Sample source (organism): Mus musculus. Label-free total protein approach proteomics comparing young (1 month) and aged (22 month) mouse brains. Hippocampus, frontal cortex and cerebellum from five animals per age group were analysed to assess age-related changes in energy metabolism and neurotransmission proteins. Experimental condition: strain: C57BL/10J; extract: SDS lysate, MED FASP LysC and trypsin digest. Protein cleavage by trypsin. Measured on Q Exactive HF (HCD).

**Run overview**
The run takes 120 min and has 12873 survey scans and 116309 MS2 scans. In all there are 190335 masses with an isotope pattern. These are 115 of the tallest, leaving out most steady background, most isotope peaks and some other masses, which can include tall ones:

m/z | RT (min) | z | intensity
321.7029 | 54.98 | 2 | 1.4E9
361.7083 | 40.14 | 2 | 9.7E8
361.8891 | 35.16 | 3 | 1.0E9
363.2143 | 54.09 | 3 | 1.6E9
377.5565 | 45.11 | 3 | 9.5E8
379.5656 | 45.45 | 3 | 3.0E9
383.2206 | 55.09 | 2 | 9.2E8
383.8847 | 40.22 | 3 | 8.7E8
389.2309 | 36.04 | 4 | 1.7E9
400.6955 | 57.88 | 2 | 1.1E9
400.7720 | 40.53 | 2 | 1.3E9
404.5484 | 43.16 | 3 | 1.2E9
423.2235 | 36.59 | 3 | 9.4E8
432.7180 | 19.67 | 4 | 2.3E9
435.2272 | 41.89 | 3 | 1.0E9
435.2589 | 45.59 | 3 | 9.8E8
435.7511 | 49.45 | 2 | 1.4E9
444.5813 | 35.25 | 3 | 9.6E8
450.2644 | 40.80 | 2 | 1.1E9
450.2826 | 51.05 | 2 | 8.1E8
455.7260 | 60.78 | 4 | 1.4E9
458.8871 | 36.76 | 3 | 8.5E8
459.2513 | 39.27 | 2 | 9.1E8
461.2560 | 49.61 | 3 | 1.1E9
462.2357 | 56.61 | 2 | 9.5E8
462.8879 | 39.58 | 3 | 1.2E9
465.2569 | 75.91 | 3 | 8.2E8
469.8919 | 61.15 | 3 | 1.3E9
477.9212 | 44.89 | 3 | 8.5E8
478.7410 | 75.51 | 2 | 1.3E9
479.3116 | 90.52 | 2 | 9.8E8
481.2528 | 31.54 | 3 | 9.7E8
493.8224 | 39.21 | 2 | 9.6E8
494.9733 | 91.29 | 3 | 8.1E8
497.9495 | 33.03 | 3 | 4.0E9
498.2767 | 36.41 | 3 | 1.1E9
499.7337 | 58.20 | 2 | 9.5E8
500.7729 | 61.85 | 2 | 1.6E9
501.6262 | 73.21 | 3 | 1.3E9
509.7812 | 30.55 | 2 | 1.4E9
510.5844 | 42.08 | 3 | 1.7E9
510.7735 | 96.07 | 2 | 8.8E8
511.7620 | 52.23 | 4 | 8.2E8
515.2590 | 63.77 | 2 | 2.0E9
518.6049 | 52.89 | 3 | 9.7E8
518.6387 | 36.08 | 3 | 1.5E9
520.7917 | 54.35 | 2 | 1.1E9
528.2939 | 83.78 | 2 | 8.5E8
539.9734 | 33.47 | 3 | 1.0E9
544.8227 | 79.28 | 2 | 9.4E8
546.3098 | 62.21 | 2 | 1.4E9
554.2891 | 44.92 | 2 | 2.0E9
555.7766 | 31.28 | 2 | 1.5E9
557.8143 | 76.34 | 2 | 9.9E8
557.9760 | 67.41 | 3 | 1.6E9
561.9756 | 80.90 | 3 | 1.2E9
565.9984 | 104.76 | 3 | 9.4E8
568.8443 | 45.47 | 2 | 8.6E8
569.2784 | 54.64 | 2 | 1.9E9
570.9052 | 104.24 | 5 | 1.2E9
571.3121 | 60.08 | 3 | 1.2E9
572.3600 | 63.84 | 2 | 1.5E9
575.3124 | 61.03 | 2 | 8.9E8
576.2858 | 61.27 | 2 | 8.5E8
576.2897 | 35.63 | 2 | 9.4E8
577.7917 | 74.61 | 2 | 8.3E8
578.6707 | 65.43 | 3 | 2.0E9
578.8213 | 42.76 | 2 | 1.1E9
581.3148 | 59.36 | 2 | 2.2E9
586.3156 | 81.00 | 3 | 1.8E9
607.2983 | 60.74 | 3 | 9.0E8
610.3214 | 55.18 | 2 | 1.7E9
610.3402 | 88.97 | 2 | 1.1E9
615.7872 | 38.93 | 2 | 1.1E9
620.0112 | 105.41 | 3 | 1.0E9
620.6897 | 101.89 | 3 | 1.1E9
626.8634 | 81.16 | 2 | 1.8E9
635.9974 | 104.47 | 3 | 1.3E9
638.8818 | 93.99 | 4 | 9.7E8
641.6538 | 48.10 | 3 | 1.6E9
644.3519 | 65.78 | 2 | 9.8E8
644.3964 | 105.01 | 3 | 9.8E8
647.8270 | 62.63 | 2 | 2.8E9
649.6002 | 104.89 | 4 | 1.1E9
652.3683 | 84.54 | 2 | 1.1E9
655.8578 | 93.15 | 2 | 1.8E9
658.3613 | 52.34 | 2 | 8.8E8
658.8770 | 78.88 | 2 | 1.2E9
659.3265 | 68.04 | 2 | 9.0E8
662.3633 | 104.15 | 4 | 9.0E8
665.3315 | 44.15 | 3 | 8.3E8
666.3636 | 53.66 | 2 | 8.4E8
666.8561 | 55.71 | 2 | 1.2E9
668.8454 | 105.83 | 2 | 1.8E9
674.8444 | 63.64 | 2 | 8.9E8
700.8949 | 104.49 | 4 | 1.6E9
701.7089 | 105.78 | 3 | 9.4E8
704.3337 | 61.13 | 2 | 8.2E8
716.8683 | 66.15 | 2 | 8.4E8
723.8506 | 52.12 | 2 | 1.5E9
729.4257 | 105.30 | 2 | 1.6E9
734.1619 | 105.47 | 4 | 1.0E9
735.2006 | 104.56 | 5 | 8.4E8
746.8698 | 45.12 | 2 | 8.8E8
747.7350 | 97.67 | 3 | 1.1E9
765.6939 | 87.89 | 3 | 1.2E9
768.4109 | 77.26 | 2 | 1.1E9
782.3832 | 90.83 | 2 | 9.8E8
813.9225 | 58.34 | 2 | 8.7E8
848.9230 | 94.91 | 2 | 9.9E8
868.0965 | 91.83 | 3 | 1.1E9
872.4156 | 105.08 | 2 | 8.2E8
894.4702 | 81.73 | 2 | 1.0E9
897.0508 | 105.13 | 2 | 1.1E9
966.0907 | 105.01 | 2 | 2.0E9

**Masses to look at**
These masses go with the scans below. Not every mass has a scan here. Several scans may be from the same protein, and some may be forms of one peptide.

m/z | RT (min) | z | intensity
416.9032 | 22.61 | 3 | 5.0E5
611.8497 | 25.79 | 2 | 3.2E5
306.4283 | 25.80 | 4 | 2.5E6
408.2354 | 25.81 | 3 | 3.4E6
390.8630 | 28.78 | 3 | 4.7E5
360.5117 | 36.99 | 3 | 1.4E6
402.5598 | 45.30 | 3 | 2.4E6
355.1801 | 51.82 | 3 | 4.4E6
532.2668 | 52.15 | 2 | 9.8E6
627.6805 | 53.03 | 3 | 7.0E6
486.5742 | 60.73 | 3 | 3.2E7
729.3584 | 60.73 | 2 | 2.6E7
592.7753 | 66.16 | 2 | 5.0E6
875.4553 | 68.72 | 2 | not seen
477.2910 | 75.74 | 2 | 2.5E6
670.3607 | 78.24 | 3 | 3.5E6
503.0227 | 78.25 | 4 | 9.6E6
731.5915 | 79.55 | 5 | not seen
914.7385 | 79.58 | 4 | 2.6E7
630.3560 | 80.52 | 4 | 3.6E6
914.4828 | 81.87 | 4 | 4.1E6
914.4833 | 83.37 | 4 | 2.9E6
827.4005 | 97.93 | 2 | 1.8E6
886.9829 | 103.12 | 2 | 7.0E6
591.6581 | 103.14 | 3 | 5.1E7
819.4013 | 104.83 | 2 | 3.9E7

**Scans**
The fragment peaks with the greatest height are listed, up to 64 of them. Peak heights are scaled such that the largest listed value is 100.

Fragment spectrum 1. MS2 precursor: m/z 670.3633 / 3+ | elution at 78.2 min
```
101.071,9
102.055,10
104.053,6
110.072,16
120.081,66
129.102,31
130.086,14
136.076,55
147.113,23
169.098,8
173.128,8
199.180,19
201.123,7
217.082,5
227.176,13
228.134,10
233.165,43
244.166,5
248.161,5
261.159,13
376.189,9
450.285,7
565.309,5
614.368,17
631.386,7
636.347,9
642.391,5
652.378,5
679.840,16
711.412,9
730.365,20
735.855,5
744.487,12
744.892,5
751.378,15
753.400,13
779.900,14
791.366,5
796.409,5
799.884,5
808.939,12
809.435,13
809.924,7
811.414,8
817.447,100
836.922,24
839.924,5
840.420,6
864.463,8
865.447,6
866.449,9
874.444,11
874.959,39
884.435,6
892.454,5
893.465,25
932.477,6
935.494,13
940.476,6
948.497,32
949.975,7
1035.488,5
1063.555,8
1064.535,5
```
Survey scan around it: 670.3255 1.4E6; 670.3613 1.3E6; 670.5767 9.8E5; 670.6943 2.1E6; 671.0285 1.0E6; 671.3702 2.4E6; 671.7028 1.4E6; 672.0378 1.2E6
Peak annotations:
147.113: y1
631.386: y5
744.487: y6
711.412: y11++
817.447: y13++
874.959: y14++
948.497: y15++
261.159: b2
376.189: b3
1035.488: b8
811.414: b13++
129.102: y1-H2O
130.086: y1-NH3
614.368: y5-NH3
808.939: y13-NH3++
866.449: y14-NH3++
233.165: a2
173.128: internal IS-CO
201.123: internal IS
101.071: imm. Q
104.053: imm. M
120.081: imm. F
136.076: imm. Y
809.435: y13-NH3++ iso1
Top hit: IFDPDRYQMVISRLQK
Assignment confidence: 99%

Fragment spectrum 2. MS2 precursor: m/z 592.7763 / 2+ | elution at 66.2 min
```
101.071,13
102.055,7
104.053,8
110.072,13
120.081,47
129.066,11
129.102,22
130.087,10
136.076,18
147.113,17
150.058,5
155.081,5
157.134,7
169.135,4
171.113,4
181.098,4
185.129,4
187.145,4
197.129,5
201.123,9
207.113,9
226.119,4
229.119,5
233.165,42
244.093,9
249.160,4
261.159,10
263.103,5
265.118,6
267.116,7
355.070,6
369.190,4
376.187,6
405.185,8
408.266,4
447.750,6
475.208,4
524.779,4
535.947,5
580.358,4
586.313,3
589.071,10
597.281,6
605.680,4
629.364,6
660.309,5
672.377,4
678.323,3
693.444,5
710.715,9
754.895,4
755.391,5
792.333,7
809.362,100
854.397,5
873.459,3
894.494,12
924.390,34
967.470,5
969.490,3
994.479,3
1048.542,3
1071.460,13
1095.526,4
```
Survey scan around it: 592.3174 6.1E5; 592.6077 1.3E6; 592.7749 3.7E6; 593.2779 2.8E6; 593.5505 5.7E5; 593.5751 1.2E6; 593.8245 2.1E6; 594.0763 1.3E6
Compared with scan 1, this peptide measures about 824.53 Da lighter. Recurring here: scan 1's b2 and b3. Shifted by that mass, divided by the ion's charge: that scan's y13++ to 405.185 (y6++ here).
Peak annotations:
150.058: y1
597.281: y4
809.362: y6
405.185: y6++
924.390: y7
1071.460: y8
261.159: b2
376.187: b3
792.333: y6-NH3
233.165: a2
263.103: internal FD
369.190: internal PDR
660.309: internal PDRYQ
101.071: imm. Q
104.053: imm. M
120.081: imm. F
136.076: imm. Y
Top hit: IFDPDRYQM
Assignment confidence: 98%

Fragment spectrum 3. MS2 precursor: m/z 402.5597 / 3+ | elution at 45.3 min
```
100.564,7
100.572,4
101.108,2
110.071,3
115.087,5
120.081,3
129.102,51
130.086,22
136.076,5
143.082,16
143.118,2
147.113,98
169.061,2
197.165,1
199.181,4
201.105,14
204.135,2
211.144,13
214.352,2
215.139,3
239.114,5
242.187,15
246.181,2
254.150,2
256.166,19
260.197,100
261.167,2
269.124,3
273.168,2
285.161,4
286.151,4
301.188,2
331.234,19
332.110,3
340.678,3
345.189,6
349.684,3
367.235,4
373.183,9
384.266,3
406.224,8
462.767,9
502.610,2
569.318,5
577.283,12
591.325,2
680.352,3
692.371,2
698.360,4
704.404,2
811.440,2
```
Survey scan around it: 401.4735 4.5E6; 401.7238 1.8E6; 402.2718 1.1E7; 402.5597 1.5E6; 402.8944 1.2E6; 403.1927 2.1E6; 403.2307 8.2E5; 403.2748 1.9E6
Peak annotations:
147.113: y1
569.318: y4
285.161: y4++
698.360: y5
349.684: y5++
811.440: y6
406.224: y6++
462.767: y7++
169.061: b2
129.102: y1-H2O
130.086: y1-NH3
680.352: y5-H2O
340.678: y5-H2O++
254.150: a3
101.108: imm. K
110.071: imm. H
Top hit: [Gln->pyro-Glu]-QGILLEHREK
Assignment confidence: 99%

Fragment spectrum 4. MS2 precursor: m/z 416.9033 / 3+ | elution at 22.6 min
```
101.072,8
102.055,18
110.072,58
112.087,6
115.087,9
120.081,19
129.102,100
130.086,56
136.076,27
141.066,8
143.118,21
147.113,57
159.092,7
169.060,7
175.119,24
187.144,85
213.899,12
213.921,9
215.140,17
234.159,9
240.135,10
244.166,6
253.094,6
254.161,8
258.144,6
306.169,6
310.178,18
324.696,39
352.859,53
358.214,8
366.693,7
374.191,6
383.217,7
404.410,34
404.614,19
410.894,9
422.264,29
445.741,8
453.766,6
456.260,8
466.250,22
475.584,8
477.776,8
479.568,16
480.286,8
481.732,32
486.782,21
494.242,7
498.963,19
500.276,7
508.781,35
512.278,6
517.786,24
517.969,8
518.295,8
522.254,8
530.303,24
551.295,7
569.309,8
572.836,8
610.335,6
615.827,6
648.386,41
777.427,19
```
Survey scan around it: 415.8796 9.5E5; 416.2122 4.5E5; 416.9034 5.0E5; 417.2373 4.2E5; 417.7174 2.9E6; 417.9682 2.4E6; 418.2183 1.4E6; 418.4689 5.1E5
Peak annotations:
147.113: y1
648.386: y5
324.696: y5++
777.427: y6
517.786: y8++
215.140: b2
129.102: y1-H2O
130.086: y1-NH3
508.781: y8-H2O++
187.144: a2
500.276: internal LEKE
102.055: imm. E
112.087: imm. R-NH3
120.081: imm. F
Top hit: TLEKEPRTFK
Assignment confidence: 80%

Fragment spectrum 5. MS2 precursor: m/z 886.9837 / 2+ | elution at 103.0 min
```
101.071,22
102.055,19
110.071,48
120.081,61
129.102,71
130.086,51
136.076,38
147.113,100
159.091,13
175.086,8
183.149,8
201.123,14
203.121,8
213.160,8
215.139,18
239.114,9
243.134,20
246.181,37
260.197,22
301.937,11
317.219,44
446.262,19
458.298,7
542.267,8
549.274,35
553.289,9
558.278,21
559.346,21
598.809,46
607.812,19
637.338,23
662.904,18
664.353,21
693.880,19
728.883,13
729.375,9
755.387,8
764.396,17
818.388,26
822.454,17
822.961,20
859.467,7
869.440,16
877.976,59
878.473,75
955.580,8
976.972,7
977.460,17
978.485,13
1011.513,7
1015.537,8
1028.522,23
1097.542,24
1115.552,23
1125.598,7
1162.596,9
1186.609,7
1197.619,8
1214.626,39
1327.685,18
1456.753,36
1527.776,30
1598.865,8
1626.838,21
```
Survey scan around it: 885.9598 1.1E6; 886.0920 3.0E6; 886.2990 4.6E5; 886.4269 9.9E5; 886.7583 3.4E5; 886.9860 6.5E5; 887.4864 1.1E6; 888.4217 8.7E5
Peak annotations:
147.113: y1
246.181: y2
317.219: y3
446.262: y4
559.346: y5
955.580: y9
662.904: y12++
822.454: y15++
818.388: b7
1028.522: b9
1115.552: b10
558.278: b10++
1214.626: b11
607.812: b11++
1327.685: b12
664.353: b12++
1456.753: b13
728.883: b13++
1527.776: b14
764.396: b14++
1626.838: b15
129.102: y1-H2O
130.086: y1-NH3
1097.542: b10-H2O
549.274: b10-H2O++
598.809: b11-H2O++
755.387: b14-H2O++
102.055: a1
1598.865: a15
877.976: prec-H2O++
878.473: prec-NH3++
201.123: internal LS
213.160: internal VL
215.139: internal LE-CO
243.134: internal LE
120.081: imm. F
822.961: y15++ iso1
Top hit: EFGDRVNPLSVLEAVK
Assignment confidence: 99%

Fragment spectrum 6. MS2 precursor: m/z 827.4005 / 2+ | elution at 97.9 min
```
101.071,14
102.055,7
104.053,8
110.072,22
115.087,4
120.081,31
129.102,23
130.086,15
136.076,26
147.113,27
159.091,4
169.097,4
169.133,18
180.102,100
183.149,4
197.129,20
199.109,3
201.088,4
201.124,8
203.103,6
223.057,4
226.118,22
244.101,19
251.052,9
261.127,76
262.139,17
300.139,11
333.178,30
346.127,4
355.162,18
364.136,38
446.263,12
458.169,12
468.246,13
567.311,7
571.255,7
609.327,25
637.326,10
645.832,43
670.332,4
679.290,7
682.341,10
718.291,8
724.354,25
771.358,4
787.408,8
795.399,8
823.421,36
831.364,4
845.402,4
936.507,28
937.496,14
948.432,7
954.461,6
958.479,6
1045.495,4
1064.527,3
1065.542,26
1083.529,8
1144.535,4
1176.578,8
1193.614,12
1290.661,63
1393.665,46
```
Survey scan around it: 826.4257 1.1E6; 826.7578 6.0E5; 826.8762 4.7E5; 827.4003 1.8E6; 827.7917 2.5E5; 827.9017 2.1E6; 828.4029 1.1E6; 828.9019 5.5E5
Peak annotations:
147.113: y1
262.139: y2
333.178: y3
446.263: y4
609.327: y5
724.354: y6
823.421: y7
936.507: y8
1065.542: y9
1193.614: y10
1290.661: y11
645.832: y11++
1393.665: y12
261.127: b2
364.136: b3
718.291: b6
831.364: b7
129.102: y1-H2O
130.086: y1-NH3
1176.578: y10-NH3
637.326: y11-NH3++
197.129: b2-CH4SO
300.139: b3-CH4SO
346.127: b3-H2O
1144.535: b10-CH4SO
795.399: prec-CH4SO++
223.057: internal M[Oxidation]C-CO
226.118: internal PQ
251.052: internal M[Oxidation]C
355.162: internal PQE
458.169: internal CPQE
468.246: internal PQEI
567.311: internal PQEIV
682.341: internal PQEIVD
101.071: imm. Q
102.055: imm. E
104.053: imm. M
136.076: imm. Y
Top hit: LM[Oxidation]CPQEIVDYIADK
Assignment confidence: 99%

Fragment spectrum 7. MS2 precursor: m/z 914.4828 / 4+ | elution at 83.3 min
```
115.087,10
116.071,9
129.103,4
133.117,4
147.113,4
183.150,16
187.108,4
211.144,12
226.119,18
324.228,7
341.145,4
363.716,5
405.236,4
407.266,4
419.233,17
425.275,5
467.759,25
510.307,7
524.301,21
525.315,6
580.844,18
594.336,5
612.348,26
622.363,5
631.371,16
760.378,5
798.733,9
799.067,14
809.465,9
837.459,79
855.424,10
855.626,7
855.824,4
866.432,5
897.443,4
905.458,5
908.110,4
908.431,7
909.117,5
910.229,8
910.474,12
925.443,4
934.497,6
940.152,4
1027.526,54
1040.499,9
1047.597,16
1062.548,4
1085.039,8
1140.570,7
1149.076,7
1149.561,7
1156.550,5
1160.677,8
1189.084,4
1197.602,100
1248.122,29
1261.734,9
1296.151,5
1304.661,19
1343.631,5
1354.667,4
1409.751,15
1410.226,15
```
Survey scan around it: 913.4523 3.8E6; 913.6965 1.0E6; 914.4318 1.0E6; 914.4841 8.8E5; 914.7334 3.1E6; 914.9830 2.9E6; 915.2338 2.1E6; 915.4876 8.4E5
Peak annotations:
116.071: y1
187.108: y2
866.432: y8
1040.499: y10
1027.526: y19++
1085.039: y20++
1149.076: y21++
1197.602: y22++
798.733: y22+++
1248.122: y23++
1304.661: y24++
940.152: y26+++
525.315: b5
612.348: b6
837.459: b8
419.233: b8++
467.759: b9++
1047.597: b10
524.301: b10++
1160.677: b11
580.844: b11++
1261.734: b12
631.371: b12++
1189.084: y22-NH3++
1296.151: y24-NH3++
594.336: b6-H2O
622.363: b12-H2O++
809.465: a8
910.229: prec-NH3++++
183.150: internal PL-CO
211.144: internal PL
226.119: internal PQ
324.228: internal PLL
341.145: internal PQD
425.275: internal PLLT
799.067: y22+++ iso1
910.474: prec-NH3++++ iso1
Top hit: RPGTLSPQPLLTPQDPAALSFRRN[Deamidated]SSPQPQTQAP
Assignment confidence: 75%

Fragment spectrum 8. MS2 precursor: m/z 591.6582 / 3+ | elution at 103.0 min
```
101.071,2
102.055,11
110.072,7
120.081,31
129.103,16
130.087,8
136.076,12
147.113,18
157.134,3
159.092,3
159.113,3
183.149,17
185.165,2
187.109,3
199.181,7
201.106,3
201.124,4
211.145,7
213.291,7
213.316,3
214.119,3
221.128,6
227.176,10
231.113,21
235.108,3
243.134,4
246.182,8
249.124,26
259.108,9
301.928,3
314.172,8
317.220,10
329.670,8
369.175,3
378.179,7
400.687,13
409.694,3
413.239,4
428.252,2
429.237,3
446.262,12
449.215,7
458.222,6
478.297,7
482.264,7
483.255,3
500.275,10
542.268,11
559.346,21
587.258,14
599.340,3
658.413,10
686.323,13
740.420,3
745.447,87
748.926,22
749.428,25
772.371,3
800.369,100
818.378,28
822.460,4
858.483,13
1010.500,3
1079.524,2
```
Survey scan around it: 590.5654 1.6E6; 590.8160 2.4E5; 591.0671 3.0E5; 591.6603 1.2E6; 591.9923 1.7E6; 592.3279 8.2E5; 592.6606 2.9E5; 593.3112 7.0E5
Same neutral mass as scan 5, at another charge and at about the same time. The peaks in common include scan 5's b7, y1, y2, y3, y4, y5 and y15++.
Peak annotations:
147.113: y1
246.182: y2
317.220: y3
159.113: y3++
446.262: y4
559.346: y5
658.413: y6
745.447: y7
478.297: y9++
748.926: y14++
822.460: y15++
818.378: b7
409.694: b7++
458.222: b8++
129.103: y1-H2O
130.087: y1-NH3
428.252: y4-H2O
429.237: y4-NH3
740.420: y14-NH3++
259.108: b2-H2O
587.258: b5-H2O
686.323: b6-H2O
800.369: b7-H2O
400.687: b7-H2O++
449.215: b8-H2O++
1010.500: b9-H2O
102.055: a1
249.124: a2
183.149: internal PL-CO
187.109: internal SV
201.124: internal LS
211.145: internal PL
214.119: internal VN
243.134: internal LE
314.172: internal LEA
413.239: internal VLEA
120.081: imm. F
749.428: y14++ iso1
Top hit: EFGDRVNPLSVLEAVK
Assignment confidence: 99%

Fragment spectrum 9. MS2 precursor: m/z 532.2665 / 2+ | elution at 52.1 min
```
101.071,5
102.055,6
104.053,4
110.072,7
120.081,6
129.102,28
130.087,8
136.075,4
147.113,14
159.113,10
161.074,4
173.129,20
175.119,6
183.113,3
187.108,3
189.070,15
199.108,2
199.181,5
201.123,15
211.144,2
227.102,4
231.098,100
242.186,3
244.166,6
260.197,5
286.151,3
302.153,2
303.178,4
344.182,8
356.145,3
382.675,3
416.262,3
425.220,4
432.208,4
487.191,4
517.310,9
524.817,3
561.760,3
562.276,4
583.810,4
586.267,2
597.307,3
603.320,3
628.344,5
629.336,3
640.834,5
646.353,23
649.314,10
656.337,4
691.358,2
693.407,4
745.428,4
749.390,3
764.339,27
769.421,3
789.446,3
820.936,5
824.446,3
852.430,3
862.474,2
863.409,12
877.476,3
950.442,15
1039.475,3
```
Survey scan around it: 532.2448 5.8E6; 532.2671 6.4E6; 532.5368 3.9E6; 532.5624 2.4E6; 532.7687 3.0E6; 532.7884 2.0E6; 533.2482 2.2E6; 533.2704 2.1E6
Peak annotations:
147.113: y1
425.220: y3
562.276: y4
649.314: y5
764.339: y6
382.675: y6++
863.409: y7
432.208: y7++
950.442: y8
201.123: b2
129.102: y1-H2O
130.087: y1-NH3
183.113: b2-H2O
173.129: a2
487.191: internal N[Deamidated]SHF
104.053: imm. M
110.072: imm. H
120.081: imm. F
Top hit: LSVN[Deamidated]SHFMK
Assignment confidence: 99%

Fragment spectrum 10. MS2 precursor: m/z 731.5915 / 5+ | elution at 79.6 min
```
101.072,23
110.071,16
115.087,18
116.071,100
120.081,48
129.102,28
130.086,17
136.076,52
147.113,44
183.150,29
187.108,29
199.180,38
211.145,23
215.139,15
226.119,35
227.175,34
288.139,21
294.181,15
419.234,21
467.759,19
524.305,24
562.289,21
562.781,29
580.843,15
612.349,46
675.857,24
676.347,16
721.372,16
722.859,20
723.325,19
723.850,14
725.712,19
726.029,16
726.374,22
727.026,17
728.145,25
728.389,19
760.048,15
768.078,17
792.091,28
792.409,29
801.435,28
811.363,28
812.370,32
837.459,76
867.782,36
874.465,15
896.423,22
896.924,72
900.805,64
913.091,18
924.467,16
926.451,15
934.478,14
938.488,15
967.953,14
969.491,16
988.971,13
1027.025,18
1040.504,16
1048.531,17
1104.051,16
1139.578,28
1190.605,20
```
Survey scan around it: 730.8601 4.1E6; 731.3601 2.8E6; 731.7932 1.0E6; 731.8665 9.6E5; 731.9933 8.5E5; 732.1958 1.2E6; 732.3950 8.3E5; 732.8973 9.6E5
Peak annotations:
116.071: y1
187.108: y2
1040.504: y10
1027.025: y19++
612.349: b6
837.459: b8
419.234: b8++
467.759: b9++
524.305: b10++
580.843: b11++
801.435: b15++
934.478: y17-NH3++
969.491: y18-H2O++
1139.578: y21-H2O++
101.072: imm. Q
120.081: imm. F
Top hit: RPGTLSPQPLLTPQDPAALSFRRNSSPQPQTQAP
Assignment confidence: 90%

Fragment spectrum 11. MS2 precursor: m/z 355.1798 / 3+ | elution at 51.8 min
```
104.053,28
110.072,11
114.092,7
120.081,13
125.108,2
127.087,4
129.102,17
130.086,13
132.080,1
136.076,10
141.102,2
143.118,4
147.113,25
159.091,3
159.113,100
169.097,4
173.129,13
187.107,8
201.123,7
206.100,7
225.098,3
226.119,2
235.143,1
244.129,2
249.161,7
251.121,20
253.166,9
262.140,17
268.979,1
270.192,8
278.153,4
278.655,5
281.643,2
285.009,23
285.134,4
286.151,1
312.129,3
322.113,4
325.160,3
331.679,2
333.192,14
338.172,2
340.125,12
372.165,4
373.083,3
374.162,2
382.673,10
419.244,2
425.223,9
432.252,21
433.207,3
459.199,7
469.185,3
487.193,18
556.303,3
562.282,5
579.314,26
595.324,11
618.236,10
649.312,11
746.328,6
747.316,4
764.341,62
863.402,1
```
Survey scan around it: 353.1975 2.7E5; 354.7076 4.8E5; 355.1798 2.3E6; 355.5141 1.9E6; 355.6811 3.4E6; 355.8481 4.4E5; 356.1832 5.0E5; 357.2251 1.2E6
Same neutral mass as scan 9, at another charge and at about the same time. Shared peaks include that scan's b2, y1, y3, y4, y5, y6, y6++ and y7.
Peak annotations:
147.113: y1
278.153: y2
425.223: y3
562.282: y4
281.643: y4++
649.312: y5
325.160: y5++
764.341: y6
382.673: y6++
863.402: y7
201.123: b2
129.102: y1-H2O
130.086: y1-NH3
746.328: y6-H2O
747.316: y6-NH3
374.162: y6-NH3++
173.129: a2
322.113: internal N[Deamidated]SH-H2O
340.125: internal N[Deamidated]SH
372.165: internal SHF
487.193: internal N[Deamidated]SHF
104.053: imm. M
110.072: imm. H
120.081: imm. F
Top hit: LSVN[Deamidated]SHFMK
Assignment confidence: 99%

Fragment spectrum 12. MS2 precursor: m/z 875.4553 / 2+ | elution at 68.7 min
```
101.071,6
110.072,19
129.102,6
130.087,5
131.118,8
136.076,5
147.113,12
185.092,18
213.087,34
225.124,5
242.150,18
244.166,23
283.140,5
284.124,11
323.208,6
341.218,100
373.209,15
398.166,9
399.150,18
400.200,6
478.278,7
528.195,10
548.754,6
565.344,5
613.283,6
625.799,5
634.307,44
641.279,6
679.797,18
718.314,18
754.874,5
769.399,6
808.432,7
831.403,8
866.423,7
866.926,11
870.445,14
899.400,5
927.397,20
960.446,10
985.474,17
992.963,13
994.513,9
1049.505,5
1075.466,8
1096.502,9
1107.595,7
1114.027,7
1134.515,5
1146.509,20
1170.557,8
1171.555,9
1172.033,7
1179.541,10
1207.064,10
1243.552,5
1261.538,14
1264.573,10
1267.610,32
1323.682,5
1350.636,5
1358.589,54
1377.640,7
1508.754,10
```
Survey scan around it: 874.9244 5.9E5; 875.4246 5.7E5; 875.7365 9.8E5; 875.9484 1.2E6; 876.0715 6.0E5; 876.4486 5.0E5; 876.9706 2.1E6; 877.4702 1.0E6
Peak annotations:
147.113: y1
565.344: y4
808.432: y6
994.513: y7
1107.595: y8
1323.682: y10
1508.754: y12
754.874: y12++
242.150: b2
129.102: y1-H2O
130.087: y1-NH3
225.124: b2-NH3
866.926: prec-NH3++
101.071: imm. Q
136.076: imm. Y
Top hit: LQANTDLWNEYRVK
Assignment confidence: 90%

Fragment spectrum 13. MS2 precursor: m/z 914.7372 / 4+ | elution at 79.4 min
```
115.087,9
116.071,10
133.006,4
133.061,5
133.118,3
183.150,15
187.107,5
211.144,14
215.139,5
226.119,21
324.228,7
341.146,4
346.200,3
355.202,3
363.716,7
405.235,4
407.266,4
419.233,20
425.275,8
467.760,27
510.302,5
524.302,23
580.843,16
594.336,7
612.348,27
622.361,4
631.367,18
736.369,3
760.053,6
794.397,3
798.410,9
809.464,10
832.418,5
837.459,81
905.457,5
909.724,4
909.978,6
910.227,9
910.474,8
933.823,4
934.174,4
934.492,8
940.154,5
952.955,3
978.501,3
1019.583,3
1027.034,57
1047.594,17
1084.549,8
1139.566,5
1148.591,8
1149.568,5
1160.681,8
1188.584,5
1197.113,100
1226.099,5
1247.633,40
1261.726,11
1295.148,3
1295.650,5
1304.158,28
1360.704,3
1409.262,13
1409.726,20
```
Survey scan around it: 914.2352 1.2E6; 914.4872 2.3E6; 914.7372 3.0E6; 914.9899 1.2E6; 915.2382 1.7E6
Peak annotations:
116.071: y1
187.107: y2
978.501: y18++
1027.034: y19++
1084.549: y20++
1148.591: y21++
1197.113: y22++
798.410: y22+++
1247.633: y23++
1304.158: y24++
1360.704: y25++
612.348: b6
355.202: b7++
837.459: b8
419.233: b8++
467.760: b9++
1047.594: b10
524.302: b10++
1160.681: b11
580.843: b11++
1261.726: b12
631.367: b12++
1139.566: y21-H2O++
1188.584: y22-NH3++
1295.148: y24-H2O++
1295.650: y24-NH3++
594.336: b6-H2O
346.200: b7-H2O++
622.361: b12-H2O++
809.464: a8
909.724: prec-H2O++++
909.978: prec-NH3++++
183.150: internal PL-CO
211.144: internal PL
215.139: internal TL
226.119: internal PQ
324.228: internal PLL
341.146: internal PQD
425.275: internal PLLT
910.227: prec-NH3++++ iso1
910.474: prec-NH3++++ iso2
Top hit: RPGTLSPQPLLTPQDPAALSFRRNSSPQPQTQAP as its M+2 isotope
Assignment confidence: 90%

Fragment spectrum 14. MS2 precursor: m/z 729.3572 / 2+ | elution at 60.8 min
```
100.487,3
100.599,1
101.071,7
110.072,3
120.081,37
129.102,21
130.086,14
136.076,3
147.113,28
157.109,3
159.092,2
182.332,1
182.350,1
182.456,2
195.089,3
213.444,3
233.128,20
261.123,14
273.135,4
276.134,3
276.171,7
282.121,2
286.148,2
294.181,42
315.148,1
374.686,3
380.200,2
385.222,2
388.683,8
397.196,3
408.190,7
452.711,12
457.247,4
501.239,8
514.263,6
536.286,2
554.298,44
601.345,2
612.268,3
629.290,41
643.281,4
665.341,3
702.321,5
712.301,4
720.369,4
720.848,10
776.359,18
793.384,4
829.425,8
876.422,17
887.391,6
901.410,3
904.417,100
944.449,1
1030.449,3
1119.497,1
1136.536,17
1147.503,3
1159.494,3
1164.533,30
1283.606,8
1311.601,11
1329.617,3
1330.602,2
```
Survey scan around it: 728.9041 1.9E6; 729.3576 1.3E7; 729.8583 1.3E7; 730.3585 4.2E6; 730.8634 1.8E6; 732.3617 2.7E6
Peak annotations:
147.113: y1
294.181: y2
457.247: y3
554.298: y4
829.425: y6
944.449: y7
286.148: b2
385.222: b3
514.263: b4
629.290: b5
315.148: b5++
776.359: b6
388.683: b6++
904.417: b7
452.711: b7++
501.239: b8++
1164.533: b9
1311.601: b10
129.102: y1-H2O
130.086: y1-NH3
276.171: y2-H2O
536.286: y4-H2O
1283.606: y10-H2O
612.268: b5-NH3
887.391: b7-NH3
1147.503: b9-NH3
876.422: a7
1136.536: a9
720.848: prec-NH3++
233.128: internal PY-CO
261.123: internal PY
276.134: internal FQ
408.190: internal PYF
101.071: imm. Q
120.081: imm. F
136.076: imm. Y
Top hit: REVEDFQPYFK
Assignment confidence: 99%

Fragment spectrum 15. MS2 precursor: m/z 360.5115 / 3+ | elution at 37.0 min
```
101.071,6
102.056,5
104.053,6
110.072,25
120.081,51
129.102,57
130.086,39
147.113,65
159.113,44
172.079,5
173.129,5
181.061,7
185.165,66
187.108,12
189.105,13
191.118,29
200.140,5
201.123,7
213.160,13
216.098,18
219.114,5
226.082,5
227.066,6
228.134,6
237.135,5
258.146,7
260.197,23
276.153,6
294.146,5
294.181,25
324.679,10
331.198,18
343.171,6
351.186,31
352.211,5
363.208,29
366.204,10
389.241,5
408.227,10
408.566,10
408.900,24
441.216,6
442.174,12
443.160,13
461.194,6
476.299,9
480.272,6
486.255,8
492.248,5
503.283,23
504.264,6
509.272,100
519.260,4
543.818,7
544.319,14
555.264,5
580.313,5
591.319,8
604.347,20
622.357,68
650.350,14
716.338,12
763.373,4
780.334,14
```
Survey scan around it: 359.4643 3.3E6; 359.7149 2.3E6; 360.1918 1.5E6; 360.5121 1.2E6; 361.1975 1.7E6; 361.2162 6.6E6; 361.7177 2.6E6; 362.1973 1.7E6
Compared with scan 9, the neutral mass is about 15.99 Da heavier. The peaks in common include scan 9's b2 and y1. Moved by the same mass: scan 9's y3 to 441.216, y6 to 780.334.
Peak annotations:
147.113: y1
294.146: y2
441.216: y3
780.334: y6
201.123: b2
129.102: y1-H2O
130.086: y1-NH3
716.338: y6-CH4SO
173.129: a2
104.053: imm. M
110.072: imm. H
120.081: imm. F
Top hit: LSVN[Deamidated]SHFM[Oxidation]K
Assignment confidence: 95%

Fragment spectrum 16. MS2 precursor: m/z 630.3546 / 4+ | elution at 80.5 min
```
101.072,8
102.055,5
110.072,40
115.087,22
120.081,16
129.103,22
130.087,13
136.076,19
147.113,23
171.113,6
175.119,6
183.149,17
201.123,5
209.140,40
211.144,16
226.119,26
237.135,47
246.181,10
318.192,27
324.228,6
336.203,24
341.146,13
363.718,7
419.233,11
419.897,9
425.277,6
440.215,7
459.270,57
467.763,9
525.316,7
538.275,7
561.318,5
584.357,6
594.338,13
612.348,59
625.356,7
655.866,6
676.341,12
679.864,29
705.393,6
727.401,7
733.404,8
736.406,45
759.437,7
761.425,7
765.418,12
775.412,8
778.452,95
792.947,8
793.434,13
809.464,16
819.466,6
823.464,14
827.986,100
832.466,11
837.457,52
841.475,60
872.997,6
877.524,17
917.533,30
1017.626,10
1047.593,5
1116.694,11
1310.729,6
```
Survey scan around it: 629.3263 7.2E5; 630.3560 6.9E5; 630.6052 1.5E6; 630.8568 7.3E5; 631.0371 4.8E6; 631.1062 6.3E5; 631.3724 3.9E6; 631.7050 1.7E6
Against scan 10, this peptide measures about 1135.53 Da lighter. Recurring here: that scan's b6, b8, b8++ and b9++. Moved by the same mass, divided by the ion's charge: that scan's y19++ to 459.270 (y8++ here).
Peak annotations:
175.119: y1
917.533: y8
459.270: y8++
419.897: y11+++
679.864: y12++
736.406: y13++
792.947: y14++
841.475: y15++
561.318: y15+++
525.316: b5
612.348: b6
837.457: b8
419.233: b8++
467.763: b9++
1047.593: b10
727.401: y13-H2O++
832.466: y15-H2O++
237.135: b2-NH3
594.338: b6-H2O
584.357: a6
809.464: a8
324.228: internal PLL
341.146: internal PQD
425.277: internal PLLT
101.072: imm. Q
120.081: imm. F
Top hit: RPGTLSPQPLLTPQDPAALSFRR
Assignment confidence: 90%

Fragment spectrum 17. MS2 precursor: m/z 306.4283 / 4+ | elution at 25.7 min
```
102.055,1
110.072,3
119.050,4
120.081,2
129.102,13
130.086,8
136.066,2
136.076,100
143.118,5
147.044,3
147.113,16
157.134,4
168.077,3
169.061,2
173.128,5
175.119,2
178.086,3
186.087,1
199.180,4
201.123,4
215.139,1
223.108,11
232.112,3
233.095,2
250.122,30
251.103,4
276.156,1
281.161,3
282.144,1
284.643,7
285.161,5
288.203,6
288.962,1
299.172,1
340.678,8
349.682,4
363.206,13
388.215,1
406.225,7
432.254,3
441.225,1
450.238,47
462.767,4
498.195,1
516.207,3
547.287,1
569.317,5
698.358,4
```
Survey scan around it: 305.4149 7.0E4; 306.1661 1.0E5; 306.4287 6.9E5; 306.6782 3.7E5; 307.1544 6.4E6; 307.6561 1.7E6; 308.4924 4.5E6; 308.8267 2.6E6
Relative to scan 3, the neutral mass is about 17.03 Da heavier. Recurring here: that scan's y1, y4, y4++, y5, y5++, y6++ and y7++. Shifted by that mass: that scan's b2 to 186.087.
Peak annotations:
147.113: y1
276.156: y2
432.254: y3
569.317: y4
285.161: y4++
698.358: y5
349.682: y5++
406.225: y6++
462.767: y7++
186.087: b2
299.172: b3
129.102: y1-H2O
130.086: y1-NH3
340.678: y5-H2O++
168.077: b2-H2O
169.061: b2-NH3
281.161: b3-H2O
282.144: b3-NH3
102.055: imm. E
110.072: imm. H
Top hit: QGILLEHREK
Assignment confidence: 99%

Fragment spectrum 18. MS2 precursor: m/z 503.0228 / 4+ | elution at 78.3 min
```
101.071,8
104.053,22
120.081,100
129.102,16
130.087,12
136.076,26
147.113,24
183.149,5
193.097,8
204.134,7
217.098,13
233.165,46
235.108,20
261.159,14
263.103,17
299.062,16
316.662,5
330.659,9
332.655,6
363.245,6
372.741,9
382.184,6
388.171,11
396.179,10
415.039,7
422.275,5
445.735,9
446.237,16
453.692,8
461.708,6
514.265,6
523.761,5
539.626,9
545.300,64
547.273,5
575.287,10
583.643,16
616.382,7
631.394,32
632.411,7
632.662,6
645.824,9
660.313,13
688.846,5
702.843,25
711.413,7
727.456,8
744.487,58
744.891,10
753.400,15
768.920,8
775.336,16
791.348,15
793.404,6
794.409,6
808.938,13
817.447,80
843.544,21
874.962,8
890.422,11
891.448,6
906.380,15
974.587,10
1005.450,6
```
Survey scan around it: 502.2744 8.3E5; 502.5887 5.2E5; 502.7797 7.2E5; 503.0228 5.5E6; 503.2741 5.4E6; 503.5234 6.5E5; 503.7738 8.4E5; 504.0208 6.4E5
Same neutral mass as scan 1, at another charge and at about the same time. Shared peaks include that scan's b2, y1, y5, y11++, y13++ and y14++.
Peak annotations:
147.113: y1
631.394: y5
372.741: y6++
843.544: y7
422.275: y7++
974.587: y8
711.413: y11++
768.920: y12++
817.447: y13++
545.300: y13+++
874.962: y14++
583.643: y14+++
632.662: y15+++
261.159: b2
129.102: y1-H2O
130.087: y1-NH3
727.456: y6-NH3
808.938: y13-NH3++
233.165: a2
235.108: internal FD-CO
263.103: internal FD
660.313: internal PDRYQ
791.348: internal PDRYQM
101.071: imm. Q
104.053: imm. M
120.081: imm. F
136.076: imm. Y
Top hit: IFDPDRYQMVISRLQK
Assignment confidence: 99%

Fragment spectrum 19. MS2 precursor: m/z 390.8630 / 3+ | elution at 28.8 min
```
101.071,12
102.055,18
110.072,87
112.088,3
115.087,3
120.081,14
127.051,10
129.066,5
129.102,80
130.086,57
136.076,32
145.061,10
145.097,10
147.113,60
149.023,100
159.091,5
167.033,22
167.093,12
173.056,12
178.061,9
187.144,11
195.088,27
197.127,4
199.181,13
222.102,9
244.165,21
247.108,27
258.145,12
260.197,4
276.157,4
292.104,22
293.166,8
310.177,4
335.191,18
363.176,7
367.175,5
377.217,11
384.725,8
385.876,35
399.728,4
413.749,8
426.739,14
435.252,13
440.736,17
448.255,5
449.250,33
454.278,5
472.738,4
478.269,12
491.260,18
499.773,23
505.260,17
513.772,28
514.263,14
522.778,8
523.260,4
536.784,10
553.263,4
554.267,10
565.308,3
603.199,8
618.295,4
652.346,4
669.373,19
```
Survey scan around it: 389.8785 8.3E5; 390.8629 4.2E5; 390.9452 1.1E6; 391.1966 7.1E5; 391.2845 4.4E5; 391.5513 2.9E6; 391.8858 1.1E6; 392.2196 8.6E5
Peak annotations:
147.113: y1
260.197: y2
454.278: y4
669.373: y6
335.191: y6++
499.773: y9++
173.056: b2
129.102: y1-H2O
130.086: y1-NH3
565.308: y5-NH3
652.346: y6-NH3
491.260: y9-NH3++
145.061: a2
101.071: imm. Q
110.072: imm. H
Top hit: DGDTLSQHGIK
Assignment confidence: 95%

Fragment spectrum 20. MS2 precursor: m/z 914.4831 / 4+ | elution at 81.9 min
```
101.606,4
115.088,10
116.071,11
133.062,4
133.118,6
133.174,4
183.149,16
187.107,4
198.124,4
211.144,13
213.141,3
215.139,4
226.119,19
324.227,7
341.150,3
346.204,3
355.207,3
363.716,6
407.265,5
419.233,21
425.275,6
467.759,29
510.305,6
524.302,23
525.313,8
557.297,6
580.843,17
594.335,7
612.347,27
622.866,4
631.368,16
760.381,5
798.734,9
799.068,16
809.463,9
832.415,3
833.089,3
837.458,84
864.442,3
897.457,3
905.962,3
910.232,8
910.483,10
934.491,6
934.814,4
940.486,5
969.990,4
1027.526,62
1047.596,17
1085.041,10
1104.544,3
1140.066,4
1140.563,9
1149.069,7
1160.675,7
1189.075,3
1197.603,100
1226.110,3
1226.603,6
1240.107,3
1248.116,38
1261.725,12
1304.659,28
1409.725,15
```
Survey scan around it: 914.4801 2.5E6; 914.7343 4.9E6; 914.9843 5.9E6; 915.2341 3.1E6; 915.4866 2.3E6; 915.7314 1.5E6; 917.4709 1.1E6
Against scan 10, this peptide measures about 0.98 Da heavier. Recurring here: that scan's b6, b8, b8++, b9++, b10++, b11++, y1 and y2. Shifted by that mass, divided by the ion's charge: scan 10's y19++ to 1027.526.
Peak annotations:
116.071: y1
187.107: y2
1027.526: y19++
1085.041: y20++
1149.069: y21++
1197.603: y22++
798.734: y22+++
1248.116: y23++
832.415: y23+++
1304.659: y24++
1409.725: y26++
525.313: b5
612.347: b6
355.207: b7++
837.458: b8
419.233: b8++
467.759: b9++
1047.596: b10
524.302: b10++
1160.675: b11
580.843: b11++
1261.725: b12
631.368: b12++
969.990: y18-H2O++
1140.066: y21-H2O++
1140.563: y21-NH3++
1189.075: y22-NH3++
594.335: b6-H2O
809.463: a8
910.232: prec-NH3++++
183.149: internal PL-CO
198.124: internal PQ-CO
211.144: internal PL
215.139: internal TL
226.119: internal PQ
324.227: internal PLL
425.275: internal PLLT
799.068: y22+++ iso1
910.483: prec-NH3++++ iso1
Top hit: RPGTLSPQPLLTPQDPAALSFRRN[Deamidated]SSPQPQTQAP
Assignment confidence: 60%
Next best: RPGTLSPQPLLTPQDPAALSFRRNSSPQPQ[Deamidated]TQAP (5%); RPGTLSPQPLLTPQDPAALSFRRNSSPQPQTQ[Deamidated]AP (5%)
The peaks do not settle the modification site.

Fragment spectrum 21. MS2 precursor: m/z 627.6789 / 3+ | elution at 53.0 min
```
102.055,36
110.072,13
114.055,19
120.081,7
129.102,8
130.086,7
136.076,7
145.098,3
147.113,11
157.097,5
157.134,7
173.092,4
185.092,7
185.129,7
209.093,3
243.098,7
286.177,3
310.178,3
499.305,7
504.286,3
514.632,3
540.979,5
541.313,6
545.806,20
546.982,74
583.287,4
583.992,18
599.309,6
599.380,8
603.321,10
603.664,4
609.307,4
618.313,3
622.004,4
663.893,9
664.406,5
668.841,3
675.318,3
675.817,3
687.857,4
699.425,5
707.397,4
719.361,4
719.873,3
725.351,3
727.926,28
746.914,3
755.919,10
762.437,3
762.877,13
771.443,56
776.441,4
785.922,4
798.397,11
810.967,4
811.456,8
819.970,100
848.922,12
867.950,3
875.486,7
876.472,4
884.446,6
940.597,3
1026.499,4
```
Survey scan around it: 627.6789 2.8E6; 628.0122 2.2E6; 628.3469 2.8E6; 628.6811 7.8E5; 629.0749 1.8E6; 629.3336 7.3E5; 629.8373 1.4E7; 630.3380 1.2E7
Peak annotations:
147.113: y1
940.597: y8
599.380: y10++
663.893: y11++
727.926: y13++
771.443: y14++
514.632: y14+++
819.970: y15++
546.982: y15+++
114.055: b1
243.098: b2
129.102: y1-H2O
130.086: y1-NH3
762.437: y14-H2O++
810.967: y15-H2O++
811.456: y15-NH3++
875.486: y16-H2O++
622.004: prec-NH3+++
157.097: internal PS-CO
185.092: internal PS
102.055: imm. E
Top hit: [Acetyl]-AEPSGAETRPQIRVTVK
Assignment confidence: 99%

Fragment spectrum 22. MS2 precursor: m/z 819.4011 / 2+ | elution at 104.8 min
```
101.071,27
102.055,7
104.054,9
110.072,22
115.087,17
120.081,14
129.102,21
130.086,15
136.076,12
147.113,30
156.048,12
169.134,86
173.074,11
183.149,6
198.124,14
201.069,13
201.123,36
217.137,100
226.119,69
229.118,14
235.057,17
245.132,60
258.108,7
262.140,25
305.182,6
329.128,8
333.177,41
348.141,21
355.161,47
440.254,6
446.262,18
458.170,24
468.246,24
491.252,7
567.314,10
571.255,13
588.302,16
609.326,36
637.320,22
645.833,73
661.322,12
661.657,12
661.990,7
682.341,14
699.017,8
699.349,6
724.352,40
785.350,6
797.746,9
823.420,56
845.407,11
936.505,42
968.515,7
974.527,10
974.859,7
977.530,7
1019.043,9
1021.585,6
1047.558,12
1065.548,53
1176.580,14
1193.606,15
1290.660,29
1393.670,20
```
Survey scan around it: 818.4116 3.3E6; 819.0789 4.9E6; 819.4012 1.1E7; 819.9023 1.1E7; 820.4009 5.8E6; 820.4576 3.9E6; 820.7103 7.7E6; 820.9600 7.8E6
Against scan 6, the neutral mass is about 16.00 Da lighter. Shared peaks include that scan's y6, y7, y8, y9, y10, y11, y11++ and y12. Moved by the same mass: scan 6's b2 to 245.132, b3 to 348.141.
Peak annotations:
147.113: y1
262.140: y2
333.177: y3
446.262: y4
609.326: y5
724.352: y6
823.420: y7
936.505: y8
1065.548: y9
1193.606: y10
1290.660: y11
645.833: y11++
1393.670: y12
245.132: b2
348.141: b3
129.102: y1-H2O
130.086: y1-NH3
1176.580: y10-NH3
588.302: y10-H2O++
637.320: y11-NH3++
217.137: a2
173.074: internal CP-CO
198.124: internal PQ-CO
201.069: internal CP
226.119: internal PQ
235.057: internal MC
258.108: internal QE
329.128: internal CPQ
355.161: internal PQE
458.170: internal CPQE
468.246: internal PQEI
491.252: internal IVDY
567.314: internal PQEIV
682.341: internal PQEIVD
101.071: imm. Q
102.055: imm. E
104.054: imm. M
136.076: imm. Y
Top hit: LMCPQEIVDYIADK
Assignment confidence: 99%

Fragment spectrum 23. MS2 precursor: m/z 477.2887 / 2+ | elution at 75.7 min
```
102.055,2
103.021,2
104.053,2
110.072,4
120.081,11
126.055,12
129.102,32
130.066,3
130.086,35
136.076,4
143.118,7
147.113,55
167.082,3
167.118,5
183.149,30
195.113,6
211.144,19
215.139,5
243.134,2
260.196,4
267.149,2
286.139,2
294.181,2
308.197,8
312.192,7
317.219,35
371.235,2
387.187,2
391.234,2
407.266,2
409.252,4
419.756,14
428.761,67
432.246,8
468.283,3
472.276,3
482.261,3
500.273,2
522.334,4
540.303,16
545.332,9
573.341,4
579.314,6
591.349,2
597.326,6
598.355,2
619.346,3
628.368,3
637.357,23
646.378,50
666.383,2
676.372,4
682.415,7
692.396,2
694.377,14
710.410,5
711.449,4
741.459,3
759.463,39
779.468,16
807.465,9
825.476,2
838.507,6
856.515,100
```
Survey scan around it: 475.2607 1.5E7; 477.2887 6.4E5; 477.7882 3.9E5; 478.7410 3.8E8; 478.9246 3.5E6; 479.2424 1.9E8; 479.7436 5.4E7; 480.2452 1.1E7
Peak annotations:
147.113: y1
260.196: y2
317.219: y3
432.246: y4
545.332: y5
646.378: y6
759.463: y7
856.515: y8
428.761: y8++
195.113: b2
308.197: b3
522.334: b5
637.357: b6
694.377: b7
807.465: b8
129.102: y1-H2O
130.086: y1-NH3
628.368: y6-H2O
838.507: y8-H2O
419.756: y8-H2O++
391.234: b4-H2O
619.346: b6-H2O
676.372: b7-H2O
167.118: a2
666.383: a7
779.468: a8
468.283: prec-H2O++
183.149: internal PL-CO
211.144: internal PL
215.139: internal LT
286.139: internal LDG
294.181: internal PLT-H2O
312.192: internal PLT
387.187: internal TLDG
540.303: internal PLTLD
597.326: internal PLTLDG
Top hit: PPLTLDGIK
Assignment confidence: 99%

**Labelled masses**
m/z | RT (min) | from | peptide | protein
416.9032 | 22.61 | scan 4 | TLEKEPRTFK (uncertain) | Prxl2a, if the peptide is right
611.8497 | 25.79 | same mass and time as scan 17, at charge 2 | QGILLEHREK | Prxl2a
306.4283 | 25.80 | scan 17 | QGILLEHREK | Prxl2a
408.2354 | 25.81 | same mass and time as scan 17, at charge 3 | QGILLEHREK | Prxl2a
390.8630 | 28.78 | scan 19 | DGDTLSQHGIK | Ubqln4
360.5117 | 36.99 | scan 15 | LSVN[Deamidated]SHFM[Oxidation]K | Ndufab1
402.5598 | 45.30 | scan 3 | [Gln->pyro-Glu]-QGILLEHREK | Prxl2a
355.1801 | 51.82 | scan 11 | LSVN[Deamidated]SHFMK | Ndufab1
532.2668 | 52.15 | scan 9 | LSVN[Deamidated]SHFMK | Ndufab1
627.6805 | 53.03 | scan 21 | [Acetyl]-AEPSGAETRPQIRVTVK | Ubqln4
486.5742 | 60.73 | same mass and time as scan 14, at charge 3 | REVEDFQPYFK | Prxl2a
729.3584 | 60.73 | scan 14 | REVEDFQPYFK | Prxl2a
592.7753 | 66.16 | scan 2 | IFDPDRYQM | Epm2aip1
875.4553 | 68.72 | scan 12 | LQANTDLWNEYRVK | Epm2aip1
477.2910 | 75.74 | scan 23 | PPLTLDGIK | Ndufab1
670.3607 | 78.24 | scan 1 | IFDPDRYQMVISRLQK | Epm2aip1
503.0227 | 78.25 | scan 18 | IFDPDRYQMVISRLQK | Epm2aip1
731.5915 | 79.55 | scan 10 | RPGTLSPQPLLTPQDPAALSFRRNSSPQPQTQAP | Pcp2
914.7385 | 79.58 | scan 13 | RPGTLSPQPLLTPQDPAALSFRRNSSPQPQTQAP as its M+2 isotope | Pcp2
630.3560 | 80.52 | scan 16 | RPGTLSPQPLLTPQDPAALSFRR | Pcp2
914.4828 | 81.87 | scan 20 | RPGTLSPQPLLTPQDPAALSFRRN[Deamidated]SSPQPQTQAP (uncertain) | Pcp2, if the peptide is right
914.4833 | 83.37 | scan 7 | RPGTLSPQPLLTPQDPAALSFRRN[Deamidated]SSPQPQTQAP (uncertain) | Pcp2, if the peptide is right
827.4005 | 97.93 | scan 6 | LM[Oxidation]CPQEIVDYIADK | Ndufab1
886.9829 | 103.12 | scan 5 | EFGDRVNPLSVLEAVK | Prxl2a
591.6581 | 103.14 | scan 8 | EFGDRVNPLSVLEAVK | Prxl2a
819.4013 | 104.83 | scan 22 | LMCPQEIVDYIADK | Ndufab1

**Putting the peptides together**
- Scans 1, 2, 12 and 18: 3 peptides of EPM2A-interacting protein 1 (Epm2aip1, Q8VEH5). These scans cover residues 455-470 and 511-524 of its 606 residues.
- Scans 3, 5, 8, 14 and 17: 3 peptides of Peroxiredoxin-like 2A (Prxl2a, Q9CYH2). These scans cover residues 108-118 and 181-206 of its 218 residues. Scan 4 may belong here too.
- Scans 6, 9, 11, 15, 22 and 23: 3 peptides of Acyl carrier protein, mitochondrial (Ndufab1, Q9CR21). These scans cover residues 72-80, 98-106 and 138-151 of its 156 residues.
- Scans 10, 13 and 16: 2 peptides of Purkinje cell protein 2 (Pcp2, P12660). These scans cover residues 87-120 of its 120 residues. Scans 7 and 20 may belong here too.
- Scans 19 and 21: 2 peptides of Ubiquilin-4 (Ubqln4, Q99NB8). These scans cover residues 2-18 and 63-73 of its 596 residues.